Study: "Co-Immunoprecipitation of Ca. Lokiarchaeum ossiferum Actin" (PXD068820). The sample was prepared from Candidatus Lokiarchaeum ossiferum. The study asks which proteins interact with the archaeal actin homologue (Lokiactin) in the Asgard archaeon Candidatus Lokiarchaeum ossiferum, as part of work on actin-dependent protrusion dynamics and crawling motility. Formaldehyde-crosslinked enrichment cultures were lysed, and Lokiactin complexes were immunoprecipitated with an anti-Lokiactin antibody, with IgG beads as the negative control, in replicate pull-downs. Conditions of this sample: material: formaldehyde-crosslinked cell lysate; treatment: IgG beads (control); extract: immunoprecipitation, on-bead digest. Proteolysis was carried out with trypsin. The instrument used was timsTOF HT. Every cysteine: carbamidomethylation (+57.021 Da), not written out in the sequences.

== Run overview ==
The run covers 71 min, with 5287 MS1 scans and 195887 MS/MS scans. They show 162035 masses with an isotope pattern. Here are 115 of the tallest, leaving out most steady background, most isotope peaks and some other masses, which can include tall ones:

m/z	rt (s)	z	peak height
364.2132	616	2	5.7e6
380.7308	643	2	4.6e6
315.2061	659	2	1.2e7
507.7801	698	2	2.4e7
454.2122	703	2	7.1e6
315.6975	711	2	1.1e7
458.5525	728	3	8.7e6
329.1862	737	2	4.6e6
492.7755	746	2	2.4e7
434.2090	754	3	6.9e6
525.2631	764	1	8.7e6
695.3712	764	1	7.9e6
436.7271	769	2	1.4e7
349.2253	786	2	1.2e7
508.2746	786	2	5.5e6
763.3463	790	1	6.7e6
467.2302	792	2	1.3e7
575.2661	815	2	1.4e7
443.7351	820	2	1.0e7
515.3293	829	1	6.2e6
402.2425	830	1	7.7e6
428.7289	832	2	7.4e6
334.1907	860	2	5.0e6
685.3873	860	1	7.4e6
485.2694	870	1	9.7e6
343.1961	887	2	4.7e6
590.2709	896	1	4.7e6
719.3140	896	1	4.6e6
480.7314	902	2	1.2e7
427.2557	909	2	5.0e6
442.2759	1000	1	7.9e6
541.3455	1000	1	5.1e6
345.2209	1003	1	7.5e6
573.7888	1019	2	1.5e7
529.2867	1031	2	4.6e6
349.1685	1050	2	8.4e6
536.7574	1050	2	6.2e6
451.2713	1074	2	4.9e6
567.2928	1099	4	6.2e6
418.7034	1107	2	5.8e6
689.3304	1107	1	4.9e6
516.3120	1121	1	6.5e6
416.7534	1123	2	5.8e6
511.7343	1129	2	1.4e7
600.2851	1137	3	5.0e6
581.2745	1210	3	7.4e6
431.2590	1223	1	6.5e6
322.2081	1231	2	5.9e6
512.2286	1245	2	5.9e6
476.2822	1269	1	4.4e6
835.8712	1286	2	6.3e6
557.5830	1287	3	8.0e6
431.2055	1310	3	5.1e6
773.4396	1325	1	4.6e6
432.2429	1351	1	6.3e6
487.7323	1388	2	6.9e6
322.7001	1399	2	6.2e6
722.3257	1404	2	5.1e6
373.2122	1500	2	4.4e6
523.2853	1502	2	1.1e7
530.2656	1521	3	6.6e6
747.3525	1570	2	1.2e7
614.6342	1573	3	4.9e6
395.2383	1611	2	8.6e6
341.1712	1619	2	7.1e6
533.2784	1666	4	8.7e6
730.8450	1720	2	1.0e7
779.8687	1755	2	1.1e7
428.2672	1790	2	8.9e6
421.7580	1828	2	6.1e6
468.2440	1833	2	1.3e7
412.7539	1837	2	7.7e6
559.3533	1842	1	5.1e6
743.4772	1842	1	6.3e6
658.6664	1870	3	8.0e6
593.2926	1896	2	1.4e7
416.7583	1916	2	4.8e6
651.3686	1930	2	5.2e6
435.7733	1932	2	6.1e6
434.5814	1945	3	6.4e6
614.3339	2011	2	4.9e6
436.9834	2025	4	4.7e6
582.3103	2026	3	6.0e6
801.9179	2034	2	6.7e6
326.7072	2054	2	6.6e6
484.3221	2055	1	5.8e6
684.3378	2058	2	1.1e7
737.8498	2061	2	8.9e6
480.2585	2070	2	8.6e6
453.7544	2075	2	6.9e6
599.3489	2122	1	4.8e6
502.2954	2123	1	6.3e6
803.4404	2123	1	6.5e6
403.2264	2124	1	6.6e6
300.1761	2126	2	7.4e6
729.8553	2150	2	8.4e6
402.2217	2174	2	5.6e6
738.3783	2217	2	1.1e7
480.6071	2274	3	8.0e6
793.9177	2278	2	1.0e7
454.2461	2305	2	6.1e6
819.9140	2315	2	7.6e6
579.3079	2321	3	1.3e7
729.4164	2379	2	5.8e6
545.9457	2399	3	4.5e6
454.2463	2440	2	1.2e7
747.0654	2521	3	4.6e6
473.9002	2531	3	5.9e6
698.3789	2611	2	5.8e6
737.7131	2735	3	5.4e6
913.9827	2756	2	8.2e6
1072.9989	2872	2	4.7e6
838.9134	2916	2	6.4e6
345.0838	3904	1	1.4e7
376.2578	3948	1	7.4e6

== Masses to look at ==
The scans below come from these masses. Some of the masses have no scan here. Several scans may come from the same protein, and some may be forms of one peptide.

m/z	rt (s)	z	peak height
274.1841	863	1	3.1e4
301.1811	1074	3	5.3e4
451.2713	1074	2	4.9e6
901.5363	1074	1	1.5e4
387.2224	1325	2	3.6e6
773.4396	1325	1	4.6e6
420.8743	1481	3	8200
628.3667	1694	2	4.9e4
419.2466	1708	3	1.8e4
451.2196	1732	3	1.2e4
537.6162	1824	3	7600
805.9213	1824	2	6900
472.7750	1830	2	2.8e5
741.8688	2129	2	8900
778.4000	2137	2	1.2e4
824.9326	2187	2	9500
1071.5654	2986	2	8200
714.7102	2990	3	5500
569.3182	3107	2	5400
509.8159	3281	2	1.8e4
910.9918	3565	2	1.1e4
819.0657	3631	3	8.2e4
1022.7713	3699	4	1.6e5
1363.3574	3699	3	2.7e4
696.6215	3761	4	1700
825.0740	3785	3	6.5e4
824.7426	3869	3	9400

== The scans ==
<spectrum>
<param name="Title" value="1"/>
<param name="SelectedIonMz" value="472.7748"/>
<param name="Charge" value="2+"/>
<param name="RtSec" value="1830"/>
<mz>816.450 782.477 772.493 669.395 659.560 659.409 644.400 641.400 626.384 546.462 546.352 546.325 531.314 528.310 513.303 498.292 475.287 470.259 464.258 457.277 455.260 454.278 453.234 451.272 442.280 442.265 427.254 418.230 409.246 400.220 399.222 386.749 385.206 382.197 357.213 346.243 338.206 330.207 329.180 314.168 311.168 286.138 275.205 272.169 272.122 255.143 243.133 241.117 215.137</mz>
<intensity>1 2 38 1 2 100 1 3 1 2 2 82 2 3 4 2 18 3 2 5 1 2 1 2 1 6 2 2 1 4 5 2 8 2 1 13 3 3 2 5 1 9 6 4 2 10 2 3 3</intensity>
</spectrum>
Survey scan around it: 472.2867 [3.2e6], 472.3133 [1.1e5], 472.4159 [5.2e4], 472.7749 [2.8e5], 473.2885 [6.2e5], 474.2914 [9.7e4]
Suggested sequence: (carb)-EILAEAKK [good]
Protein: Immunoglobulin G-binding protein A (spa, P38507, Staphylococcus aureus), a common contaminant
Fragment annotation:
- 659.41: y6
- 546.33: y5
- 772.49: y7
- 475.29: y4
- 346.24: y3
- 286.14: b2
- 385.21: internal LAEA
- 442.27: a4
- 275.21: y2
- 399.22: b3
- 314.17: internal LAE
- 457.28: y4-18
- 400.22: internal AEAK
- 528.31: y5-18
- 470.26: b4
- 641.40: y6-18
- 330.21: y6^2
- 329.18: internal EAK
- 427.25: internal ILAE
- 386.75: y7^2
- 464.26: precursor-17^2
- 272.12: internal AEA
- 311.17: internal EAK-18

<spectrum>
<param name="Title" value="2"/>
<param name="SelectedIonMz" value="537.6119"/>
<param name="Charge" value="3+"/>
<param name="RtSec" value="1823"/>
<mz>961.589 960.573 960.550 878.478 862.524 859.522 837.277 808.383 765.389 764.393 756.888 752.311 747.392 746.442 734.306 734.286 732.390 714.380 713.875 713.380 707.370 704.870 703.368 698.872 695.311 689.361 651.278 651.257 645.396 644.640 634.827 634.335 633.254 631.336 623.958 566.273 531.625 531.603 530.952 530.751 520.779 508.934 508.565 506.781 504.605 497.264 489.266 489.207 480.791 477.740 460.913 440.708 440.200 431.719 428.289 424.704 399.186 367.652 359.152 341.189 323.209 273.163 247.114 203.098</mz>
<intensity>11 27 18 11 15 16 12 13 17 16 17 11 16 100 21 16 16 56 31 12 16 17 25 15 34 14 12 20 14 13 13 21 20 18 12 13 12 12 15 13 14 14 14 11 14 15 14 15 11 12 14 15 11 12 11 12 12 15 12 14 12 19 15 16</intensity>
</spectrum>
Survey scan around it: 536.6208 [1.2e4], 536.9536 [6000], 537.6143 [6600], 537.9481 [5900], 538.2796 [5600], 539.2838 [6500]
Suggested sequence: SPSDTYTITEQIKK [good]
Protein: DRTGG domain-containing protein (NEF87_001707, A0ABY6HPJ4)
Fragment annotation:
- 746.44: y6
- 713.88: y12^2
- 960.57: y8
- 734.31: b7-18
- 651.26: b6
- 633.25: b6-18
- 704.87: y12-18^2
- 859.52: y7
- 645.40: y5
- 752.31: b7
- 480.79: y8^2

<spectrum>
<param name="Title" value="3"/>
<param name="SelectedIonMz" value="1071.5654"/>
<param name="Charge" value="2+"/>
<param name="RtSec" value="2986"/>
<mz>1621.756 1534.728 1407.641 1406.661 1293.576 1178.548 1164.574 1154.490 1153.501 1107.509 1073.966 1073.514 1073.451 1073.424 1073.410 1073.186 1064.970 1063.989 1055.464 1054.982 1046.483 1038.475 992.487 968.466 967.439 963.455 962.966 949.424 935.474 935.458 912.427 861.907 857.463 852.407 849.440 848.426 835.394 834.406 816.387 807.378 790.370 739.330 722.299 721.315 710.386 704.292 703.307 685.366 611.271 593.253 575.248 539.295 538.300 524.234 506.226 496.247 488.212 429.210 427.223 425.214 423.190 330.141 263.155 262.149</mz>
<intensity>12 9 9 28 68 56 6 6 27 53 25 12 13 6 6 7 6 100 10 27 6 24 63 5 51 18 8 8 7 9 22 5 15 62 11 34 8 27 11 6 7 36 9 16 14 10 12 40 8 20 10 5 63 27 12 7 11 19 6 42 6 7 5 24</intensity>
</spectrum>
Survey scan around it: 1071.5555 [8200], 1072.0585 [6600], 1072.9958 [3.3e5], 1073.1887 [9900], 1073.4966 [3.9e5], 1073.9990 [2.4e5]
Suggested sequence: SQNVPIAGVILSGTTQNADTR [tentative]
Protein: DRTGG domain-containing protein (NEF87_001707, A0ABY6HPJ4), if the peptide is right
Fragment annotation:
- 429.21: b4
- 963.46: y9
- 857.46: y17^2
- 710.39: b7
- 849.44: b9-17
- 330.14: b3

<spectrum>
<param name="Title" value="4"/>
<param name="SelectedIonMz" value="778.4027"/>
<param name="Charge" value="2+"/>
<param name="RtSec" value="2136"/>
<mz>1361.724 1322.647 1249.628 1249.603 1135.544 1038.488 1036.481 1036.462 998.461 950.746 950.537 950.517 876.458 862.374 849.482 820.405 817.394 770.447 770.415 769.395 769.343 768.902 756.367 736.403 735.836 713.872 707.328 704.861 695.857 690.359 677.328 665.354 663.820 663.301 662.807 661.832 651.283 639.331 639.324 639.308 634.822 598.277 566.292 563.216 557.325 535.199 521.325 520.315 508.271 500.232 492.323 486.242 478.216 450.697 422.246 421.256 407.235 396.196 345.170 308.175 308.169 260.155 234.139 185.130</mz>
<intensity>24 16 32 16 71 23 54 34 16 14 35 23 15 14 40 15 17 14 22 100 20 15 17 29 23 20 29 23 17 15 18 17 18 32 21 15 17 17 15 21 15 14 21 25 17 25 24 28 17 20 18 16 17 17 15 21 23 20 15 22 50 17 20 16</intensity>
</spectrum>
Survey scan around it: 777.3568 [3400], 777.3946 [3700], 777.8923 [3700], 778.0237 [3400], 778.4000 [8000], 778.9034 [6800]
Suggested sequence: HGLIVSEITQDESK [firm]
Protein: Small ribosomal subunit protein eS4 (rps4e, A0ABY6HV52)
Fragment annotation:
- 769.40: precursor-18^2
- 1135.54: y10
- 1036.48: y9
- 308.17: b3
- 849.48: b8
- 950.54: b9
- 707.33: y6
- 736.40: b7
- 520.32: b5
- 1361.72: y12
- 421.26: b4
- 478.22: y4
- 1322.65: b12
- 820.41: y7
- 345.17: y3-18
- 661.83: b12^2

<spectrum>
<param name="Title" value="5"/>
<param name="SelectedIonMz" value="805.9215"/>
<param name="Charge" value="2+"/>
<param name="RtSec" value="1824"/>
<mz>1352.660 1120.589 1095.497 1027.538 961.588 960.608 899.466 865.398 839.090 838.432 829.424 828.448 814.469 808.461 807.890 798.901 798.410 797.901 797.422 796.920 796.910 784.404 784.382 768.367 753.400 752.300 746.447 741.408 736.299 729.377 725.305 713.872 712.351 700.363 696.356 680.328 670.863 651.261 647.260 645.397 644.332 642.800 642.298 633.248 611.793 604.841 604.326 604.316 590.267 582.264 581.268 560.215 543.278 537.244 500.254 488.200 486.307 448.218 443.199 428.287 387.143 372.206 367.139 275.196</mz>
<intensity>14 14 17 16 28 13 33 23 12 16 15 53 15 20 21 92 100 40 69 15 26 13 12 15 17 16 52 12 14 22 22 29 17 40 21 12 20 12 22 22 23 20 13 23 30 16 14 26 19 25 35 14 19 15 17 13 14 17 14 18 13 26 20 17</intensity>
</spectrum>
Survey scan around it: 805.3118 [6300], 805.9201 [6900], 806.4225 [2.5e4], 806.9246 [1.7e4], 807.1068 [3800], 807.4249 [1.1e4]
Same neutral mass as scan 2, in a different charge state and at about the same time. The peaks in common include that scan's b6, b7, y5, y6 and y12^2.
Suggested sequence: SPSDTYTITEQIKK [firm]
Protein: DRTGG domain-containing protein (NEF87_001707, A0ABY6HPJ4)
Fragment annotation:
- 746.45: y6
- 713.87: y12^2
- 796.91: precursor-18^2
- 865.40: b8
- 633.25: b6-18
- 645.40: y5
- 1095.50: b10
- 753.40: y13-18^2
- 752.30: b7
- 604.33: y10-17^2
- 488.20: b5
- 651.26: b6

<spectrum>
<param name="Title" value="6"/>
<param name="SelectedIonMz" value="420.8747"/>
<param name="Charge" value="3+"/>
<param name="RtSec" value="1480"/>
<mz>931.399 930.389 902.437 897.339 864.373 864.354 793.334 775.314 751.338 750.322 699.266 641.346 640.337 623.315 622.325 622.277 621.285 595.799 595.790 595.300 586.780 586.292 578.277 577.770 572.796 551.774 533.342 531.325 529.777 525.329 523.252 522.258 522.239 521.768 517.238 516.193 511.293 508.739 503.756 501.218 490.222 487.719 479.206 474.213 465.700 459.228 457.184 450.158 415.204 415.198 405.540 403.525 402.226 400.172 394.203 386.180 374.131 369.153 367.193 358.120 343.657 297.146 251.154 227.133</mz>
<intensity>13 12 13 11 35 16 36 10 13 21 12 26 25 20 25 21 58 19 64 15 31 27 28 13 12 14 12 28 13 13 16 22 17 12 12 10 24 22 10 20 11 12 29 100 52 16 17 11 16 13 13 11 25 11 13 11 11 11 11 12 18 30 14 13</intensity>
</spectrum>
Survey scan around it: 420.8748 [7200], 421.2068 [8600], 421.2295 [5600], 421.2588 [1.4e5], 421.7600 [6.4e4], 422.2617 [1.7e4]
Suggested sequence: AMRDFENHLK [firm]
Protein: AAA+ ATPase domain-containing protein (NEF87_004165, A0ABY6HWJ9)
Fragment annotation:
- 474.21: b4
- 621.29: b5
- 864.37: b7
- 586.78: y9-17^2
- 586.29: y9-18^2
- 640.34: y5
- 622.33: y5-18
- 511.29: y4
- 750.32: b6
- 501.22: b8^2
- 623.32: y5-17
- 595.80: y9^2 isotope
- 457.18: b4-17
- 415.20: precursor-17^3
- 595.30: y9^2
- 902.44: y7
- 529.78: y8^2
- 394.20: y6^2

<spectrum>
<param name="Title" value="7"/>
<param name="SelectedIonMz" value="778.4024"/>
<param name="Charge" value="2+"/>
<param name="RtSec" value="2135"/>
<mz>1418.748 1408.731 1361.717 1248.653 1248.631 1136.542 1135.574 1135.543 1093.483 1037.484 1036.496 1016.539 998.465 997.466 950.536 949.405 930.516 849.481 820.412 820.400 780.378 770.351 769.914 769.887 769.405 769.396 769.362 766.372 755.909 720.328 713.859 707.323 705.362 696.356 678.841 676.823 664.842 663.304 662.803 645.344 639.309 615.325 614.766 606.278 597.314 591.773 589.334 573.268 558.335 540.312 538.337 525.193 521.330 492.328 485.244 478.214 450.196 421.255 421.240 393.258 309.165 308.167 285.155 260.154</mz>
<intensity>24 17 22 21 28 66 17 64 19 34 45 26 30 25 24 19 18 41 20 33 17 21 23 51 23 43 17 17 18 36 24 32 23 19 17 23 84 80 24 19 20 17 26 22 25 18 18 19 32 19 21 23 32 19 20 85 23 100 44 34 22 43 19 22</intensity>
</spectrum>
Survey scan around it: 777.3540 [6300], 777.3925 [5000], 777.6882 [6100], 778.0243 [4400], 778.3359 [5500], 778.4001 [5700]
Same precursor as scan 4 and at about the same time. Recurring here: scan 4's b8, b9, y4, y6, y7, y9, y10 and y12.
Suggested sequence: HGLIVSEITQDESK [firm]
Protein: Small ribosomal subunit protein eS4 (rps4e, A0ABY6HV52)
Fragment annotation:
- 421.26: b4
- 478.21: y4
- 1136.54: y10 isotope
- 1135.54: y10
- 769.89: precursor-17^2
- 1036.50: y9
- 769.40: precursor-18^2
- 308.17: b3
- 849.48: b8
- 820.40: y7
- 707.32: y6
- 1248.63: y11
- 597.31: b11^2
- 950.54: b9
- 1418.75: y13
- 705.36: b13^2
- 606.28: y5
- 1361.72: y12
- 696.36: b13-18^2
- 589.33: b6-18

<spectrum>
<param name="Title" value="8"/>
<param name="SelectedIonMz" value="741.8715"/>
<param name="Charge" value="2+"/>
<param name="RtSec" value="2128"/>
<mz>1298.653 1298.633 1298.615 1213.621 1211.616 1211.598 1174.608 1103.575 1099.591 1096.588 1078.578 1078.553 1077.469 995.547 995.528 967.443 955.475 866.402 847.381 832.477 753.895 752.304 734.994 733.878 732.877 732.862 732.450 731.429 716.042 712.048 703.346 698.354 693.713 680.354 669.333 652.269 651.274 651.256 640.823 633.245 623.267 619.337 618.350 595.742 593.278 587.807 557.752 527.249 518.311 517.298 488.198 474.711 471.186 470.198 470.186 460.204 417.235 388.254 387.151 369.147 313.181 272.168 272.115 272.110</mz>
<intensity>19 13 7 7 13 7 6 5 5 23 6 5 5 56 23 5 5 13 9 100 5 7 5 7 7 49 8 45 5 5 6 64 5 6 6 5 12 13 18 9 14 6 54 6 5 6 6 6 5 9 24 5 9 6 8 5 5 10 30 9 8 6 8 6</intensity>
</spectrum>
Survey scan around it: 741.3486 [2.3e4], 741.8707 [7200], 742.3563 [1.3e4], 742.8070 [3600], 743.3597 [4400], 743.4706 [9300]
Relative to scan 2, this peptide measures about 128.09 Da lighter. The peaks in common include that scan's b6 and b7. Shifted by that mass: scan 2's y5 to 517.30 (y4 here), y6 to 618.35 (y5 here), y7 to 731.43 (y6 here), y8 to 832.48 (y7 here).
Suggested sequence: SPSDTYTITEQIK [firm]
Protein: DRTGG domain-containing protein (NEF87_001707, A0ABY6HPJ4)
Fragment annotation:
- 832.48: y7
- 698.35: y12^2
- 995.55: y8
- 618.35: y5
- 732.86: precursor-18^2
- 731.43: y6
- 387.15: b4
- 488.20: b5
- 1096.59: y9
- 1298.65: y11
- 640.82: y11-18^2
- 623.27: a6
- 1211.62: y10
- 651.26: b6
- 388.25: y3
- 633.25: b6-18
- 517.30: y4
- 847.38: b8-18
- 470.19: b5-18
- 752.30: b7
- 1078.58: y9-18
- 1077.47: b10-18
- 460.20: a5

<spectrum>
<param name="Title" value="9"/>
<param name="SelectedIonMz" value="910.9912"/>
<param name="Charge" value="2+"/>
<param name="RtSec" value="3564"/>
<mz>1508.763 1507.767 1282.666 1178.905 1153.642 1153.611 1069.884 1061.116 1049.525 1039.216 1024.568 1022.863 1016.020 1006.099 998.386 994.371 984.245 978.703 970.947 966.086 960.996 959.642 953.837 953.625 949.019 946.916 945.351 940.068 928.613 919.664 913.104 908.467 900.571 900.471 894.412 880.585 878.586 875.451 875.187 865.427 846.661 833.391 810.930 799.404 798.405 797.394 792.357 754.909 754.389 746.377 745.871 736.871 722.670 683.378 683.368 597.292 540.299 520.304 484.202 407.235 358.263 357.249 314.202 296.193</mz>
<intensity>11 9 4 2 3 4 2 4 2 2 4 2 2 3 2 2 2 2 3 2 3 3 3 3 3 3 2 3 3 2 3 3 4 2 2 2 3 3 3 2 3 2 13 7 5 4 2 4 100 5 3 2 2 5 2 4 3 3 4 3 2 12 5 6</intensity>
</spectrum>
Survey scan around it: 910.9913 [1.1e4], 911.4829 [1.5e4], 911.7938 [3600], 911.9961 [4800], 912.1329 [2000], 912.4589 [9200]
Suggested sequence: ISIPEQEILDYYPLK [firm]
Protein: Small ribosomal subunit protein eS4 (rps4e, A0ABY6HV52)
Fragment annotation:
- 754.39: y12^2
- 810.93: y13^2
- 357.25: y3
- 1508.76: y12 isotope
- 1507.77: y12
- 296.19: b3-18
- 683.38: y5
- 314.20: b3
- 798.41: y6
- 1024.57: y8
- 484.20: internal PEQE
- 797.39: b7
- 1153.61: y9
- 520.30: y4
- 540.30: b5
- 745.87: y12-17^2

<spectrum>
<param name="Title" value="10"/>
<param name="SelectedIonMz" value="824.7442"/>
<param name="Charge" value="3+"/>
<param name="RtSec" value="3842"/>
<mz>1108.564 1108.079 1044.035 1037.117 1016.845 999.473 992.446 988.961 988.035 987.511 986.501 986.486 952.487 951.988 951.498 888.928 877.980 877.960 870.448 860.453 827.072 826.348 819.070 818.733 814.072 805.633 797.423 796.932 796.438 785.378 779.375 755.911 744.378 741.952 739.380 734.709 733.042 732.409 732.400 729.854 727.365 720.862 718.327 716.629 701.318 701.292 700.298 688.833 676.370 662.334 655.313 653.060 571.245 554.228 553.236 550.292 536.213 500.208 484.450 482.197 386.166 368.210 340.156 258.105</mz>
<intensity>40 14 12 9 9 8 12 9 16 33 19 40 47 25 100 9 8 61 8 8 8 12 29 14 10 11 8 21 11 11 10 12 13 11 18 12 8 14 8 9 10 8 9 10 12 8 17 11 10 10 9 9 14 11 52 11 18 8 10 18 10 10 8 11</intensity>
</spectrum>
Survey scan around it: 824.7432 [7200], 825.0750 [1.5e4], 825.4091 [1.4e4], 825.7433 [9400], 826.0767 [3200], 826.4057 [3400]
Suggested sequence: EQQNAFYEILHLPNLTEEQR [good]
Protein: Immunoglobulin G-binding protein A (spa, P38507, Staphylococcus aureus), a common contaminant
Fragment annotation:
- 951.50: y15^2
- 877.96: y14^2
- 553.24: b5-18
- 986.49: y8
- 819.07: precursor-17^3
- 482.20: b4-18
- 700.30: b6-18
- 571.25: b5
- 818.73: precursor-18^3
- 1108.08: y18^2
- 1044.04: y17^2
- 796.44: y13^2
- 258.11: b2
- 554.23: b5-17
- 550.29: y9^2
- 386.17: b3
- 718.33: b6
- 701.29: b6-17
- 500.21: b4

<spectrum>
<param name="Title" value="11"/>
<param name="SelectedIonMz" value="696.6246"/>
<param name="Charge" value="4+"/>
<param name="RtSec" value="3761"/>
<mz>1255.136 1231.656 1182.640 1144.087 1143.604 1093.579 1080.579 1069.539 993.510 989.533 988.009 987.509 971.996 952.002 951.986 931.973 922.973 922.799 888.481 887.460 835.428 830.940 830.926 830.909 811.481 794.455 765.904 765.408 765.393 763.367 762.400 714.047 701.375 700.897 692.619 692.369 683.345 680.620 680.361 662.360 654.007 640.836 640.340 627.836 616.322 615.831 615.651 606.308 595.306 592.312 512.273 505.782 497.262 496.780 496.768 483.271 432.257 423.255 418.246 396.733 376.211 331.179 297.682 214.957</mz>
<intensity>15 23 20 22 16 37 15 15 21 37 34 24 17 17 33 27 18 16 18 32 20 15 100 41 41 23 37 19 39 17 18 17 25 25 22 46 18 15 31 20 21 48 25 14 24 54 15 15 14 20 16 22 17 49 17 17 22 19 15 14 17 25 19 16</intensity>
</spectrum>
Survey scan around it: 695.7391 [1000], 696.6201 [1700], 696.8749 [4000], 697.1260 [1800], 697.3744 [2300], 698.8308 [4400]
Suggested sequence: QLEKPTIAEIMEAVHGNLISGEYIK [good]
Protein: DRTGG domain-containing protein (NEF87_001707, A0ABY6HPJ4)
Fragment annotation:
- 830.93: y15^2
- 615.83: y11^2
- 496.78: b9-18^2
- 692.37: b12^2
- 1093.58: y10
- 988.01: b18^2
- 951.99: y17^2
- 887.46: y16^2
- 680.36: b6-17
- 987.51: y18^2
- 505.78: b9^2
- 432.26: b8-18^2
- 993.51: b9-17
- 765.41: y14^2
- 423.26: y3
- 762.40: y21^3
- 683.35: b12-18^2
- 922.97: b17-17^2
- 497.26: b9-17^2
- 512.27: internal PTIAE
- 627.84: b11^2
- 396.73: b7-18^2

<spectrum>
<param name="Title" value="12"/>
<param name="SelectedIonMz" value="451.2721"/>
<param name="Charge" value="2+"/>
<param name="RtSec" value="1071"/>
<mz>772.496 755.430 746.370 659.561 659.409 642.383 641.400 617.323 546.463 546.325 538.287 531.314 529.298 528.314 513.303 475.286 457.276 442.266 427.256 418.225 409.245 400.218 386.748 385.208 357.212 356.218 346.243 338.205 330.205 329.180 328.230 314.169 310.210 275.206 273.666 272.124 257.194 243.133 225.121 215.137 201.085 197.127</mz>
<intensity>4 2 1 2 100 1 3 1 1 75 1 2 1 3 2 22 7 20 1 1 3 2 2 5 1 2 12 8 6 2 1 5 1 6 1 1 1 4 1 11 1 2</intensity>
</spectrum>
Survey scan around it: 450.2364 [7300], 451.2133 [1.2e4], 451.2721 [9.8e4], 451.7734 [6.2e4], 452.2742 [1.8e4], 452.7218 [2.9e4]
Relative to scan 1, this peptide measures about 43.01 Da lighter. Recurring here: scan 1's y2, y3, y4, y5, y6, y6^2, y7 and y7^2. Shifted by that mass: scan 1's b2 to 243.13, b3 to 356.22, b4 to 427.26.
Suggested sequence: EILAEAKK [firm]
Protein: Immunoglobulin G-binding protein A (spa, P38507, Staphylococcus aureus), a common contaminant
Fragment annotation:
- 659.41: y6
- 546.33: y5
- 475.29: y4
- 442.27: precursor-18^2
- 346.24: y3
- 215.14: a2
- 338.21: b3-18
- 457.28: y4-18
- 330.21: y6^2
- 275.21: y2
- 385.21: internal LAEA
- 314.17: internal LAE
- 243.13: b2
- 772.50: y7
- 528.31: y5-18
- 409.25: b4-18
- 641.40: y6-18
- 755.43: b7
- 386.75: y7^2
- 400.22: internal AEAK
- 356.22: b3
- 329.18: internal EAK
- 225.12: b2-18
- 538.29: b5-18
- 273.67: y5^2
- 427.26: b4
- 201.09: internal AE
- 642.38: y6-17
- 529.30: y5-17
- 272.12: internal AEA

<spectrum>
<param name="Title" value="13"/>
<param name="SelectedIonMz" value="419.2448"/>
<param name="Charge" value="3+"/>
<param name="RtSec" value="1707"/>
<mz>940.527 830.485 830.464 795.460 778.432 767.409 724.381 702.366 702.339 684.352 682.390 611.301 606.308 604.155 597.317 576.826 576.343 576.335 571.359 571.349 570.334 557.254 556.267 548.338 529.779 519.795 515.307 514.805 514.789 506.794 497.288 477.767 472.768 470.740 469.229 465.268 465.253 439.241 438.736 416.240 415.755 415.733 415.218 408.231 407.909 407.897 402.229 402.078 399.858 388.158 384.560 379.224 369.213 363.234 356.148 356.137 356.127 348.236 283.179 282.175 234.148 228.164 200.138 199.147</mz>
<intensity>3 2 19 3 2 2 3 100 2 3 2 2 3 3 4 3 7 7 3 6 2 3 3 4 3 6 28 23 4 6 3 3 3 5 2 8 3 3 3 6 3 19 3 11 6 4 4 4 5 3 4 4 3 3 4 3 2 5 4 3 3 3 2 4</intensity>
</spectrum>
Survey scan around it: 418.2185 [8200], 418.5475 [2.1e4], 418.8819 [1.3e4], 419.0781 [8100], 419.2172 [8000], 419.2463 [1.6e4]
Suggested sequence: NIVVKPEEISK [firm]
Protein: Small ribosomal subunit protein eS4 (rps4e, A0ABY6HV52)
Fragment annotation:
- 702.37: y6
- 515.31: y9^2 isotope
- 514.81: y9^2
- 830.46: y7
- 415.73: y7^2
- 465.27: y8^2
- 571.35: y10^2
- 356.15: internal PEE
- 199.15: internal VV
- 234.15: y2
- 684.35: y6-18
- 556.27: internal PEEIS
- 469.23: internal PEEI
- 200.14: a2

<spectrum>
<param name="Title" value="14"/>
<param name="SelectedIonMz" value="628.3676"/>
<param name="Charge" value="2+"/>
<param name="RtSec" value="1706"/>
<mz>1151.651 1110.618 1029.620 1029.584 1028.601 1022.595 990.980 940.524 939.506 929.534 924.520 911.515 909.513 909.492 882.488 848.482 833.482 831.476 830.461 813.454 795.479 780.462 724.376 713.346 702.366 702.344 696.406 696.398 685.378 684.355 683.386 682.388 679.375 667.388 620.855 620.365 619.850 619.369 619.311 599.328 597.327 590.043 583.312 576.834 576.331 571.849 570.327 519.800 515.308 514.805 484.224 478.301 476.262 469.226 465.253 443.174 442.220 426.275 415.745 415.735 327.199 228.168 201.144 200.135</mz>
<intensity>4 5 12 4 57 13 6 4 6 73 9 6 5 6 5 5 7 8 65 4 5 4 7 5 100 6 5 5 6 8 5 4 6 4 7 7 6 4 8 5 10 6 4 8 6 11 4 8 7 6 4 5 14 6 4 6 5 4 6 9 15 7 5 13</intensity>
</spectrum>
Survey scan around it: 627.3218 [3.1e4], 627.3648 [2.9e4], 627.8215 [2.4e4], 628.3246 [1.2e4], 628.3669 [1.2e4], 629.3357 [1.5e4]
The same neutral mass as scan 13, at another charge and at about the same time. Shared peaks include scan 13's y6, y7, y7^2 and y9^2.
Suggested sequence: NIVVKPEEISK [firm]
Protein: Small ribosomal subunit protein eS4 (rps4e, A0ABY6HV52)
Fragment annotation:
- 702.37: y6
- 929.53: y8
- 830.46: y7
- 1028.60: y9
- 327.20: b3
- 1022.60: b9
- 415.74: y7^2
- 684.36: y6-18
- 515.31: y9^2 isotope
- 619.85: precursor-17^2
- 514.81: y9^2
- 911.52: y8-18
- 909.51: b8
- 426.28: b4
- 619.37: precursor-18^2
- 780.46: b7

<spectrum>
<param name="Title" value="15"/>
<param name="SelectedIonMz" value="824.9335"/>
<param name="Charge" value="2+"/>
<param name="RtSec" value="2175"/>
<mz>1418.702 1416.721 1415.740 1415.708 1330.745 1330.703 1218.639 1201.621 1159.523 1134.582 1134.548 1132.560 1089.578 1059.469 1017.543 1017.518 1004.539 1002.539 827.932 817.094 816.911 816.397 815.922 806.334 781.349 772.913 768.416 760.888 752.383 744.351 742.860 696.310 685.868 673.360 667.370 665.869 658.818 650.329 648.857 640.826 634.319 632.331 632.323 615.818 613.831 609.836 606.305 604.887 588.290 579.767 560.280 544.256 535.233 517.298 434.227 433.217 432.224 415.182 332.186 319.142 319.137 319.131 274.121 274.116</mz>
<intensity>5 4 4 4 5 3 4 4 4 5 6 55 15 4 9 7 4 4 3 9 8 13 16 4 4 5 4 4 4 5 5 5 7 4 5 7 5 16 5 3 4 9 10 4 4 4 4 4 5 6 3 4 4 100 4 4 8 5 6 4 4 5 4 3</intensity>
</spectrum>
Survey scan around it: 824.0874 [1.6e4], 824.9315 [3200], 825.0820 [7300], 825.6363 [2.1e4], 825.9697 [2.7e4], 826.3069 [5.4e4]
Suggested sequence: NGFIQSLK(me)DDPSVSK [tentative] or NGFIQSLKD(me)DPSVSK [speculative]
Protein: Immunoglobulin G-binding protein A (spa, P38507, Staphylococcus aureus), a common contaminant
Fragment annotation (top candidate):
- 517.30: y5
- 1132.56: b10
- 815.92: precursor-18^2
- 1089.58: y10
- 632.32: y6
- 1017.54: b9
- 432.22: b4
- 665.87: y12^2
- 742.86: b14-18^2
- 658.82: b12^2
- 319.14: b3
- 606.31: b11-18^2
- 1416.72: b13 isotope
- 1415.71: b13
- 1002.54: y9
- 560.28: b5
- 1330.70: y12

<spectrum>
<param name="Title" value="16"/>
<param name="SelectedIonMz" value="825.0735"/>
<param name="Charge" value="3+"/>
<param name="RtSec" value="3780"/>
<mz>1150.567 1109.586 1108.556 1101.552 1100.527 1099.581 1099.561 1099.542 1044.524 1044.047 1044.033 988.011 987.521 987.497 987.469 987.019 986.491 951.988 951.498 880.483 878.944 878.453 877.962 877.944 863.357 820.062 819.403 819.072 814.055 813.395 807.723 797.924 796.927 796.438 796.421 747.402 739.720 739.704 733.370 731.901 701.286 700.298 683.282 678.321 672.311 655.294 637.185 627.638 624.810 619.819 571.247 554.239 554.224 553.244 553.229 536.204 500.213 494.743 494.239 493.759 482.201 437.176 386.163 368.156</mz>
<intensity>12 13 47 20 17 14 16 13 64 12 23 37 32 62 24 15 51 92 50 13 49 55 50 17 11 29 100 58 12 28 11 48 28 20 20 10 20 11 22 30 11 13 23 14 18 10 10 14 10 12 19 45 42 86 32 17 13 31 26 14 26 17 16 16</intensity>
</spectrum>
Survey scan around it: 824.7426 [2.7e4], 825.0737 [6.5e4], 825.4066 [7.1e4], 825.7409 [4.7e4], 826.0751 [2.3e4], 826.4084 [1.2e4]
Suggested sequence: EQQNAFYEILHLPNLTEEQR isolated at M+1 [tentative]
Protein: Immunoglobulin G-binding protein A (spa, P38507, Staphylococcus aureus), a common contaminant, if the peptide is right
Fragment annotation:
- 819.40: precursor-17^3 isotope
- 553.24: b5-18
- 987.50: y8 isotope
- 819.07: precursor-17^3
- 986.49: y8
- 951.50: y15^2
- 877.96: y14^2
- 554.22: b5-17
- 987.52: y16^2 isotope
- 731.90: y12^2
- 796.93: y13^2 isotope
- 482.20: b4-18
- 1044.03: y17^2
- 796.42: y13^2
- 571.25: b5
- 368.16: b3-18
- 386.16: b3
- 987.02: y16^2
- 678.32: b11-18^2
- 1099.58: y9
- 700.30: b6-18
- 1099.54: y18-17^2
- 500.21: b4
- 863.36: b7-18
- 701.29: b6-17

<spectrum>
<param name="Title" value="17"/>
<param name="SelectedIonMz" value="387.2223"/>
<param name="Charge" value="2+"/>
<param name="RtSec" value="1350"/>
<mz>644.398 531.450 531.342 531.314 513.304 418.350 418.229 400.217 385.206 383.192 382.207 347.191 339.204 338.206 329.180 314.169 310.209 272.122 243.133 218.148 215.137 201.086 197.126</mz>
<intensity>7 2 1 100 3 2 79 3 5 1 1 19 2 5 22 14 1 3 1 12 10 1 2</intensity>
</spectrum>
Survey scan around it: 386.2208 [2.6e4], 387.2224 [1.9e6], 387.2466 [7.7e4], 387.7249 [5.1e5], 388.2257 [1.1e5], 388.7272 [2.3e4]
Compared with scan 12, the neutral mass is about 128.10 Da lighter. The peaks in common include scan 12's b2. Shifted by that mass: that scan's y3 to 218.15 (y2 here), y4 to 347.19 (y3 here), y5 to 418.23 (y4 here), y6 to 531.31 (y5 here), y7 to 644.40 (y6 here).
Suggested sequence: EILAEAK [firm]
Protein: Immunoglobulin G-binding protein A (spa, P38507, Staphylococcus aureus), a common contaminant
Fragment annotation:
- 531.31: y5
- 418.23: y4
- 329.18: y3-18
- 347.19: y3
- 314.17: internal LAE
- 218.15: y2
- 215.14: a2
- 644.40: y6
- 338.21: b3-18
- 385.21: internal LAEA
- 513.30: y5-18
- 272.12: internal AEA
- 400.22: y4-18
- 201.09: internal AE
- 243.13: b2

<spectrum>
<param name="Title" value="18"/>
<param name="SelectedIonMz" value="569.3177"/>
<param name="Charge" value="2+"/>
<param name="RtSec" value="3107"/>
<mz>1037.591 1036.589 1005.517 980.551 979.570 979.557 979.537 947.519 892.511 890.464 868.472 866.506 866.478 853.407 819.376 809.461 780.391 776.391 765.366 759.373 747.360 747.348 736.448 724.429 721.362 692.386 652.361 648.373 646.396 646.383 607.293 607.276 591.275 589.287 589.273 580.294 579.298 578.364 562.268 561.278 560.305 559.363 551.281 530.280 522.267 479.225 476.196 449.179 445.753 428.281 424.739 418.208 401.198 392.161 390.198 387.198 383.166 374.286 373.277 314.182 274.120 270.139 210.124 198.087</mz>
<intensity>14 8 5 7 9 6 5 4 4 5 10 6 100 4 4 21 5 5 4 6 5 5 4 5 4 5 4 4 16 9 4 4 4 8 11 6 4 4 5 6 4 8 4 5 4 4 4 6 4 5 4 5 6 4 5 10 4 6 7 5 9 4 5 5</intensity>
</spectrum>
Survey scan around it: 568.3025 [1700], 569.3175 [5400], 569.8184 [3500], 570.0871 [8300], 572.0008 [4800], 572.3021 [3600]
Suggested sequence: TGLGYSWLIK [firm]
Protein: AAA+ ATPase domain-containing protein (NEF87_004165, A0ABY6HWJ9)
Fragment annotation:
- 866.48: y7
- 809.46: y6
- 646.40: y5
- 274.12: internal SW
- 559.36: y4
- 1036.59: y9
- 373.28: y3
- 561.28: b6-18
- 979.56: y8
- 747.35: b7-18
- 424.74: y7-18^2
- 560.31: precursor-18^2
- 765.37: b7

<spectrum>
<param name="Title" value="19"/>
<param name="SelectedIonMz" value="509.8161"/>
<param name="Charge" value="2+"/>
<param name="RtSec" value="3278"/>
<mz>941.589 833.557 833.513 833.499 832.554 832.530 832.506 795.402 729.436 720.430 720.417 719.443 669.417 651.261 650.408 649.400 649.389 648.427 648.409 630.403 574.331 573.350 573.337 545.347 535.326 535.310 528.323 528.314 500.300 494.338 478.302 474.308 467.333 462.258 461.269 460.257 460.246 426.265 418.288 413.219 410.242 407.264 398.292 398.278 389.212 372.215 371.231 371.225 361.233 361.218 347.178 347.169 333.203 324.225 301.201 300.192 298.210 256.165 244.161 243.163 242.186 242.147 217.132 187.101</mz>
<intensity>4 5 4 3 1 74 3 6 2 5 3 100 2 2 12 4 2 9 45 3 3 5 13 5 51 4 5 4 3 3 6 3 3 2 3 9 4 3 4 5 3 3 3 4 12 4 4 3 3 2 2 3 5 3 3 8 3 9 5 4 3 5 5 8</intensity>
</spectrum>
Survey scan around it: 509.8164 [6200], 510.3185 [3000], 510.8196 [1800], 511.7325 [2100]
Suggested sequence: SVIAIGAFLK [firm]
Protein: DRTGG domain-containing protein (NEF87_001707, A0ABY6HPJ4)
Fragment annotation:
- 719.44: y7
- 832.53: y8
- 535.33: y5
- 648.41: y6
- 300.19: b3
- 478.30: y4
- 371.23: b4
- 242.19: y2-18
- 407.26: y3
- 298.21: internal IAI

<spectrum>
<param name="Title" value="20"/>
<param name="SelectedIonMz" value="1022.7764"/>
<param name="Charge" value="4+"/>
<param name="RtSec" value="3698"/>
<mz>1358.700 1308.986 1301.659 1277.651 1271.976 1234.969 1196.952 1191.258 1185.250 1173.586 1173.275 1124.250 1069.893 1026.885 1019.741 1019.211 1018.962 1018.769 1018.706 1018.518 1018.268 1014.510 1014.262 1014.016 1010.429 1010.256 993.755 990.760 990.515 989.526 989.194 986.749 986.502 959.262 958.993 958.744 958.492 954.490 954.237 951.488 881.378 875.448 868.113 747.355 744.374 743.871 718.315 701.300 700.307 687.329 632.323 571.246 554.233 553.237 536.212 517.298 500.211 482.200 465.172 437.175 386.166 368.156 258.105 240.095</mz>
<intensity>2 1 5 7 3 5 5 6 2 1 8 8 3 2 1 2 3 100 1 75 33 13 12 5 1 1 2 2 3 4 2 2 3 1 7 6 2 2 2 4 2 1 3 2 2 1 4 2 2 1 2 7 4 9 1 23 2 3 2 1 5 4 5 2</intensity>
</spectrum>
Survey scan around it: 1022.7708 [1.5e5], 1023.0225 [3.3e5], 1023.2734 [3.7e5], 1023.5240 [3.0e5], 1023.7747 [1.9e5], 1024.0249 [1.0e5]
Against scan 10, the neutral mass is about 1615.87 Da heavier. Shared peaks include scan 10's b2, b3, b4, b5 and b6.
Suggested sequence: EQQNAFYEILHLPNLTEEQRNGFIQSLKDDPSVSK [good]
Protein: Immunoglobulin G-binding protein A (spa, P38507, Staphylococcus aureus), a common contaminant
Fragment annotation:
- 1018.77: precursor-17^4 isotope
- 1018.52: precursor-17^4
- 1018.27: precursor-18^4
- 517.30: y5
- 553.24: b5-18
- 1124.25: y29^3
- 1173.28: y30^3
- 571.25: b5
- 1277.65: y33^3
- 958.99: y33^4 2nd isotope
- 1191.26: b30^3
- 958.74: y33^4 isotope
- 1301.66: y23^2
- 1234.97: y32^3
- 258.11: b2
- 386.17: b3
- 1196.95: y31^3
- 989.53: y26^3 isotope
- 951.49: y25^3
- 368.16: b3-18
- 718.32: b6
- 868.11: y23^3
- 482.20: b4-18
- 1069.89: y28^3
- 240.10: b2-18
- 958.49: y33^4
- 881.38: b7
- 632.32: y6
- 989.19: y26^3
- 701.30: b6-17
- 747.36: y7
- 500.21: b4
- 700.31: b6-18
- 1026.89: y27^3
- 744.37: b12^2 isotope
- 875.45: y8
- 743.87: b12^2
- 687.33: b11^2
- 1010.43: b8

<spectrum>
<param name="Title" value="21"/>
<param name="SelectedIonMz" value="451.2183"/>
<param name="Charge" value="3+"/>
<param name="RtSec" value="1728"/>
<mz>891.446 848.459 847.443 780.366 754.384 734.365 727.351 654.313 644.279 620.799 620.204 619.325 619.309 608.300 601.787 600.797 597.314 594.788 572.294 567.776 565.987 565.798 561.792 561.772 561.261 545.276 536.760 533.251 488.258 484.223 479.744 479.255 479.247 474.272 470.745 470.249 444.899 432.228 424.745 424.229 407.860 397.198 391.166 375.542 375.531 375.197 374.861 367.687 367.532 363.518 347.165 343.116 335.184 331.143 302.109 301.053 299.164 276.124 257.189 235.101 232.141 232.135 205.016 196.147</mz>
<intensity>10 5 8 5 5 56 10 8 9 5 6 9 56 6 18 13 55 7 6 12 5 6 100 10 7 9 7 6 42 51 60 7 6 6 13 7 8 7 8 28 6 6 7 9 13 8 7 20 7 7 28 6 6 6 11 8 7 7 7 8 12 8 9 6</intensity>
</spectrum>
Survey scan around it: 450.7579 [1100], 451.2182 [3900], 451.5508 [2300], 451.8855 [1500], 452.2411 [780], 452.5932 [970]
Suggested sequence: GGDFQLHLHDGR [firm]
Protein: Small ribosomal subunit protein eS4 (rps4e, A0ABY6HV52)
Fragment annotation:
- 561.79: y9^2
- 479.74: y8-17^2
- 734.37: y6
- 619.31: y10^2
- 597.31: y5
- 484.22: y4
- 488.26: y8^2
- 424.23: y7^2
- 347.17: y3
- 367.69: y6^2
- 232.14: y2
- 375.20: y9^3 isotope
- 847.44: y7
- 479.26: y8-18^2
- 299.16: y5^2
- 374.86: y9^3

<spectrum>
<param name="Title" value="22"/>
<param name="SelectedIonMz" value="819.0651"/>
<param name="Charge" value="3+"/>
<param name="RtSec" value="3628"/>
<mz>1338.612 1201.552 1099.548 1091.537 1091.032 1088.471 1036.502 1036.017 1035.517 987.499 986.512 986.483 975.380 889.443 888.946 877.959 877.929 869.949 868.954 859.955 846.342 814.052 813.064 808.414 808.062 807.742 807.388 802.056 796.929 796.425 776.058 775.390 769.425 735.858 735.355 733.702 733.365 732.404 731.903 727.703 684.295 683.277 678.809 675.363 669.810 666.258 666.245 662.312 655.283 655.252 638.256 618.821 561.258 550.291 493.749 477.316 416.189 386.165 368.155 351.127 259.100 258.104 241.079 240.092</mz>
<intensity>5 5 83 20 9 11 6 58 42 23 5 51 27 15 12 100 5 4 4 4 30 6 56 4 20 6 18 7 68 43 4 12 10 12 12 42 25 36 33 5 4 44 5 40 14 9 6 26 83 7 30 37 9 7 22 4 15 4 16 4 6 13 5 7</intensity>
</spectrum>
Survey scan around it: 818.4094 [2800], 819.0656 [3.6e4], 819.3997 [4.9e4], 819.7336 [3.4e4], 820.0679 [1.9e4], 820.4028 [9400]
Compared with scan 10, this peptide measures about 17.04 Da lighter. Shared peaks include scan 10's b2, b3, y8, y9^2, y13^2 and y14^2. Moved by the same mass, divided by the ion's charge: that scan's y17^2 to 1035.52, y18^2 to 1099.55.
Suggested sequence: EQQN(-nh3)AFYEILHLPNLTEEQR [fair]
Protein: Immunoglobulin G-binding protein A (spa, P38507, Staphylococcus aureus), a common contaminant, if the peptide is right
Fragment annotation:
- 877.96: y14^2
- 1099.55: y18^2
- 796.93: y13^2 isotope
- 1036.02: y17^2 isotope
- 813.06: precursor-18^3
- 986.48: y8
- 683.28: b6-18
- 796.43: y13^2
- 733.70: y18^3 isotope
- 1035.52: y17^2
- 675.36: y11^2
- 618.82: y10^2
- 732.40: y12^2 isotope
- 731.90: y12^2
- 846.34: b7-18
- 975.38: b8-18
- 662.31: y5
- 733.37: y18^3
- 493.75: y8^2
- 1091.54: y18-17^2 isotope
- 368.16: b3-18
- 889.44: y7
- 669.81: b11-18^2
- 258.10: b2
- 735.86: b12^2 isotope
- 775.39: y6
- 735.36: b12^2
- 888.95: b15-17^2
- 1088.47: b9-18
- 1091.03: y18-17^2
- 561.26: y4
- 550.29: y9^2
- 678.81: b11^2
- 1201.55: b10-18
- 1338.61: b11-18
- 241.08: b2-17
- 776.06: y19^3
- 868.95: y14-18^2
- 386.17: b3
- 477.32: internal ILHL

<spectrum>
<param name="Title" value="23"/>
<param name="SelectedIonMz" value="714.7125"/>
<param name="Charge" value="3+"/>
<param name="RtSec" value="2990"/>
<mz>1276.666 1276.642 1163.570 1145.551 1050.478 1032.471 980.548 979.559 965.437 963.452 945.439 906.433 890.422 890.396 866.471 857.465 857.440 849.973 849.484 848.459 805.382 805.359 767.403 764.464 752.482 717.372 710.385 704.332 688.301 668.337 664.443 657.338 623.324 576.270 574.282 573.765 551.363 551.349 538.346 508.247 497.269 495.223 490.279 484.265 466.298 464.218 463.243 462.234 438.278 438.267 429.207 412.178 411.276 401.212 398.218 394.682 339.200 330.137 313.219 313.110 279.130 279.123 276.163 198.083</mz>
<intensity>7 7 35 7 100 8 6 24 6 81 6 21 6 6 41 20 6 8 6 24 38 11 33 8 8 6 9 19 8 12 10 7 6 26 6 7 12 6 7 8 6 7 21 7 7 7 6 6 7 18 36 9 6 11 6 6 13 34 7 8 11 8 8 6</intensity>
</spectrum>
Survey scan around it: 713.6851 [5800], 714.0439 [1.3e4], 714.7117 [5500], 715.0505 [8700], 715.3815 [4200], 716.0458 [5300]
Suggested sequence: SQNVPIAGVILSGTTQNADTR [firm]
Protein: DRTGG domain-containing protein (NEF87_001707, A0ABY6HPJ4)
Fragment annotation:
- 1050.48: y10
- 963.45: y9
- 866.47: b9
- 805.38: y7
- 429.21: b4
- 1163.57: y11
- 330.14: b3
- 767.40: b8
- 576.27: y5
- 848.46: b9-18
- 979.56: b10
- 906.43: y8
- 857.47: y17^2
- 704.33: y6
- 438.27: internal PIAGV
- 339.20: internal PIAG
- 401.21: a4
- 710.39: b7
- 412.18: b4-17
- 276.16: y2
- 313.11: b3-17
- 508.25: b5-18
- 1032.47: y10-18
- 1276.64: y12
- 573.77: y11-17^2
- 1145.55: y11-18
- 462.23: y4
- 945.44: y9-18
- 394.68: y7-17^2

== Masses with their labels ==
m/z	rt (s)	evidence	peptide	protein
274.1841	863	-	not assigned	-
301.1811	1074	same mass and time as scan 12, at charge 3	EILAEAKK	spa of Staphylococcus aureus, a contaminant
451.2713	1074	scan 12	EILAEAKK	spa of Staphylococcus aureus, a contaminant
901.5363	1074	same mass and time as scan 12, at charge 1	EILAEAKK	spa of Staphylococcus aureus, a contaminant
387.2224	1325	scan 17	EILAEAK	spa of Staphylococcus aureus, a contaminant
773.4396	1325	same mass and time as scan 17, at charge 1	EILAEAK	spa of Staphylococcus aureus, a contaminant
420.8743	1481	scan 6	AMRDFENHLK	AAA+ ATPase domain-containing protein (A0ABY6HWJ9)
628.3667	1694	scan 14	NIVVKPEEISK	rps4e
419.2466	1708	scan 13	NIVVKPEEISK	rps4e
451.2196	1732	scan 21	GGDFQLHLHDGR	rps4e
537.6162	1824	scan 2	SPSDTYTITEQIKK	DRTGG domain-containing protein (A0ABY6HPJ4)
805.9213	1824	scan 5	SPSDTYTITEQIKK	DRTGG domain-containing protein (A0ABY6HPJ4)
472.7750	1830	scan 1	(carb)-EILAEAKK	spa of Staphylococcus aureus, a contaminant
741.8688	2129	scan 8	SPSDTYTITEQIK	DRTGG domain-containing protein (A0ABY6HPJ4)
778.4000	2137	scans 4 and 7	HGLIVSEITQDESK	rps4e
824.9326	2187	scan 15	NGFIQSLK(me)DDPSVSK (site uncertain)	spa of Staphylococcus aureus, a contaminant
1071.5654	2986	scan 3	SQNVPIAGVILSGTTQNADTR (uncertain)	DRTGG domain-containing protein (A0ABY6HPJ4), if the peptide is right
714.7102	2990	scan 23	SQNVPIAGVILSGTTQNADTR	DRTGG domain-containing protein (A0ABY6HPJ4)
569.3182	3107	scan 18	TGLGYSWLIK	AAA+ ATPase domain-containing protein (A0ABY6HWJ9)
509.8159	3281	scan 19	SVIAIGAFLK	DRTGG domain-containing protein (A0ABY6HPJ4)
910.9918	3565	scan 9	ISIPEQEILDYYPLK	rps4e
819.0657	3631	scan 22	EQQN(-nh3)AFYEILHLPNLTEEQR (uncertain)	spa of Staphylococcus aureus, a contaminant, if the peptide is right
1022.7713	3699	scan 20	EQQNAFYEILHLPNLTEEQRNGFIQSLKDDPSVSK	spa of Staphylococcus aureus, a contaminant
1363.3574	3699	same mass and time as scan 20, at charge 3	EQQNAFYEILHLPNLTEEQRNGFIQSLKDDPSVSK	spa of Staphylococcus aureus, a contaminant
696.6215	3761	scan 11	QLEKPTIAEIMEAVHGNLISGEYIK	DRTGG domain-containing protein (A0ABY6HPJ4)
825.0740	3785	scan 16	EQQNAFYEILHLPNLTEEQR isolated at M+1 (uncertain)	spa of Staphylococcus aureus, a contaminant, if the peptide is right
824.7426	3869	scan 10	EQQNAFYEILHLPNLTEEQR	spa of Staphylococcus aureus, a contaminant

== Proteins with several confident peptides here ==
- Scans 1, 10, 12, 15, 17 and 20: 5 peptides of Immunoglobulin G-binding protein A (spa, P38507, Staphylococcus aureus), a common contaminant. These scans cover residues 277-319 of its 508 residues. Scans 16 and 22 may belong here too.
- Scans 2, 5, 8, 11, 19 and 23: 5 peptides of DRTGG domain-containing protein (NEF87_001707, A0ABY6HPJ4). These scans cover residues 37-46, 185-205, 230-254 and 332-345 of its 373 residues. Scan 3 may belong here too.
- Scans 4, 7, 9, 13, 14 and 21: 4 peptides of Small ribosomal subunit protein eS4 (rps4e, A0ABY6HV52). These scans cover residues 111-124, 138-160 and 169-183 of its 248 residues.
- Scans 6 and 18: 2 peptides of AAA+ ATPase domain-containing protein (NEF87_004165, A0ABY6HWJ9). These scans cover residues 22-31 and 397-406 of its 489 residues.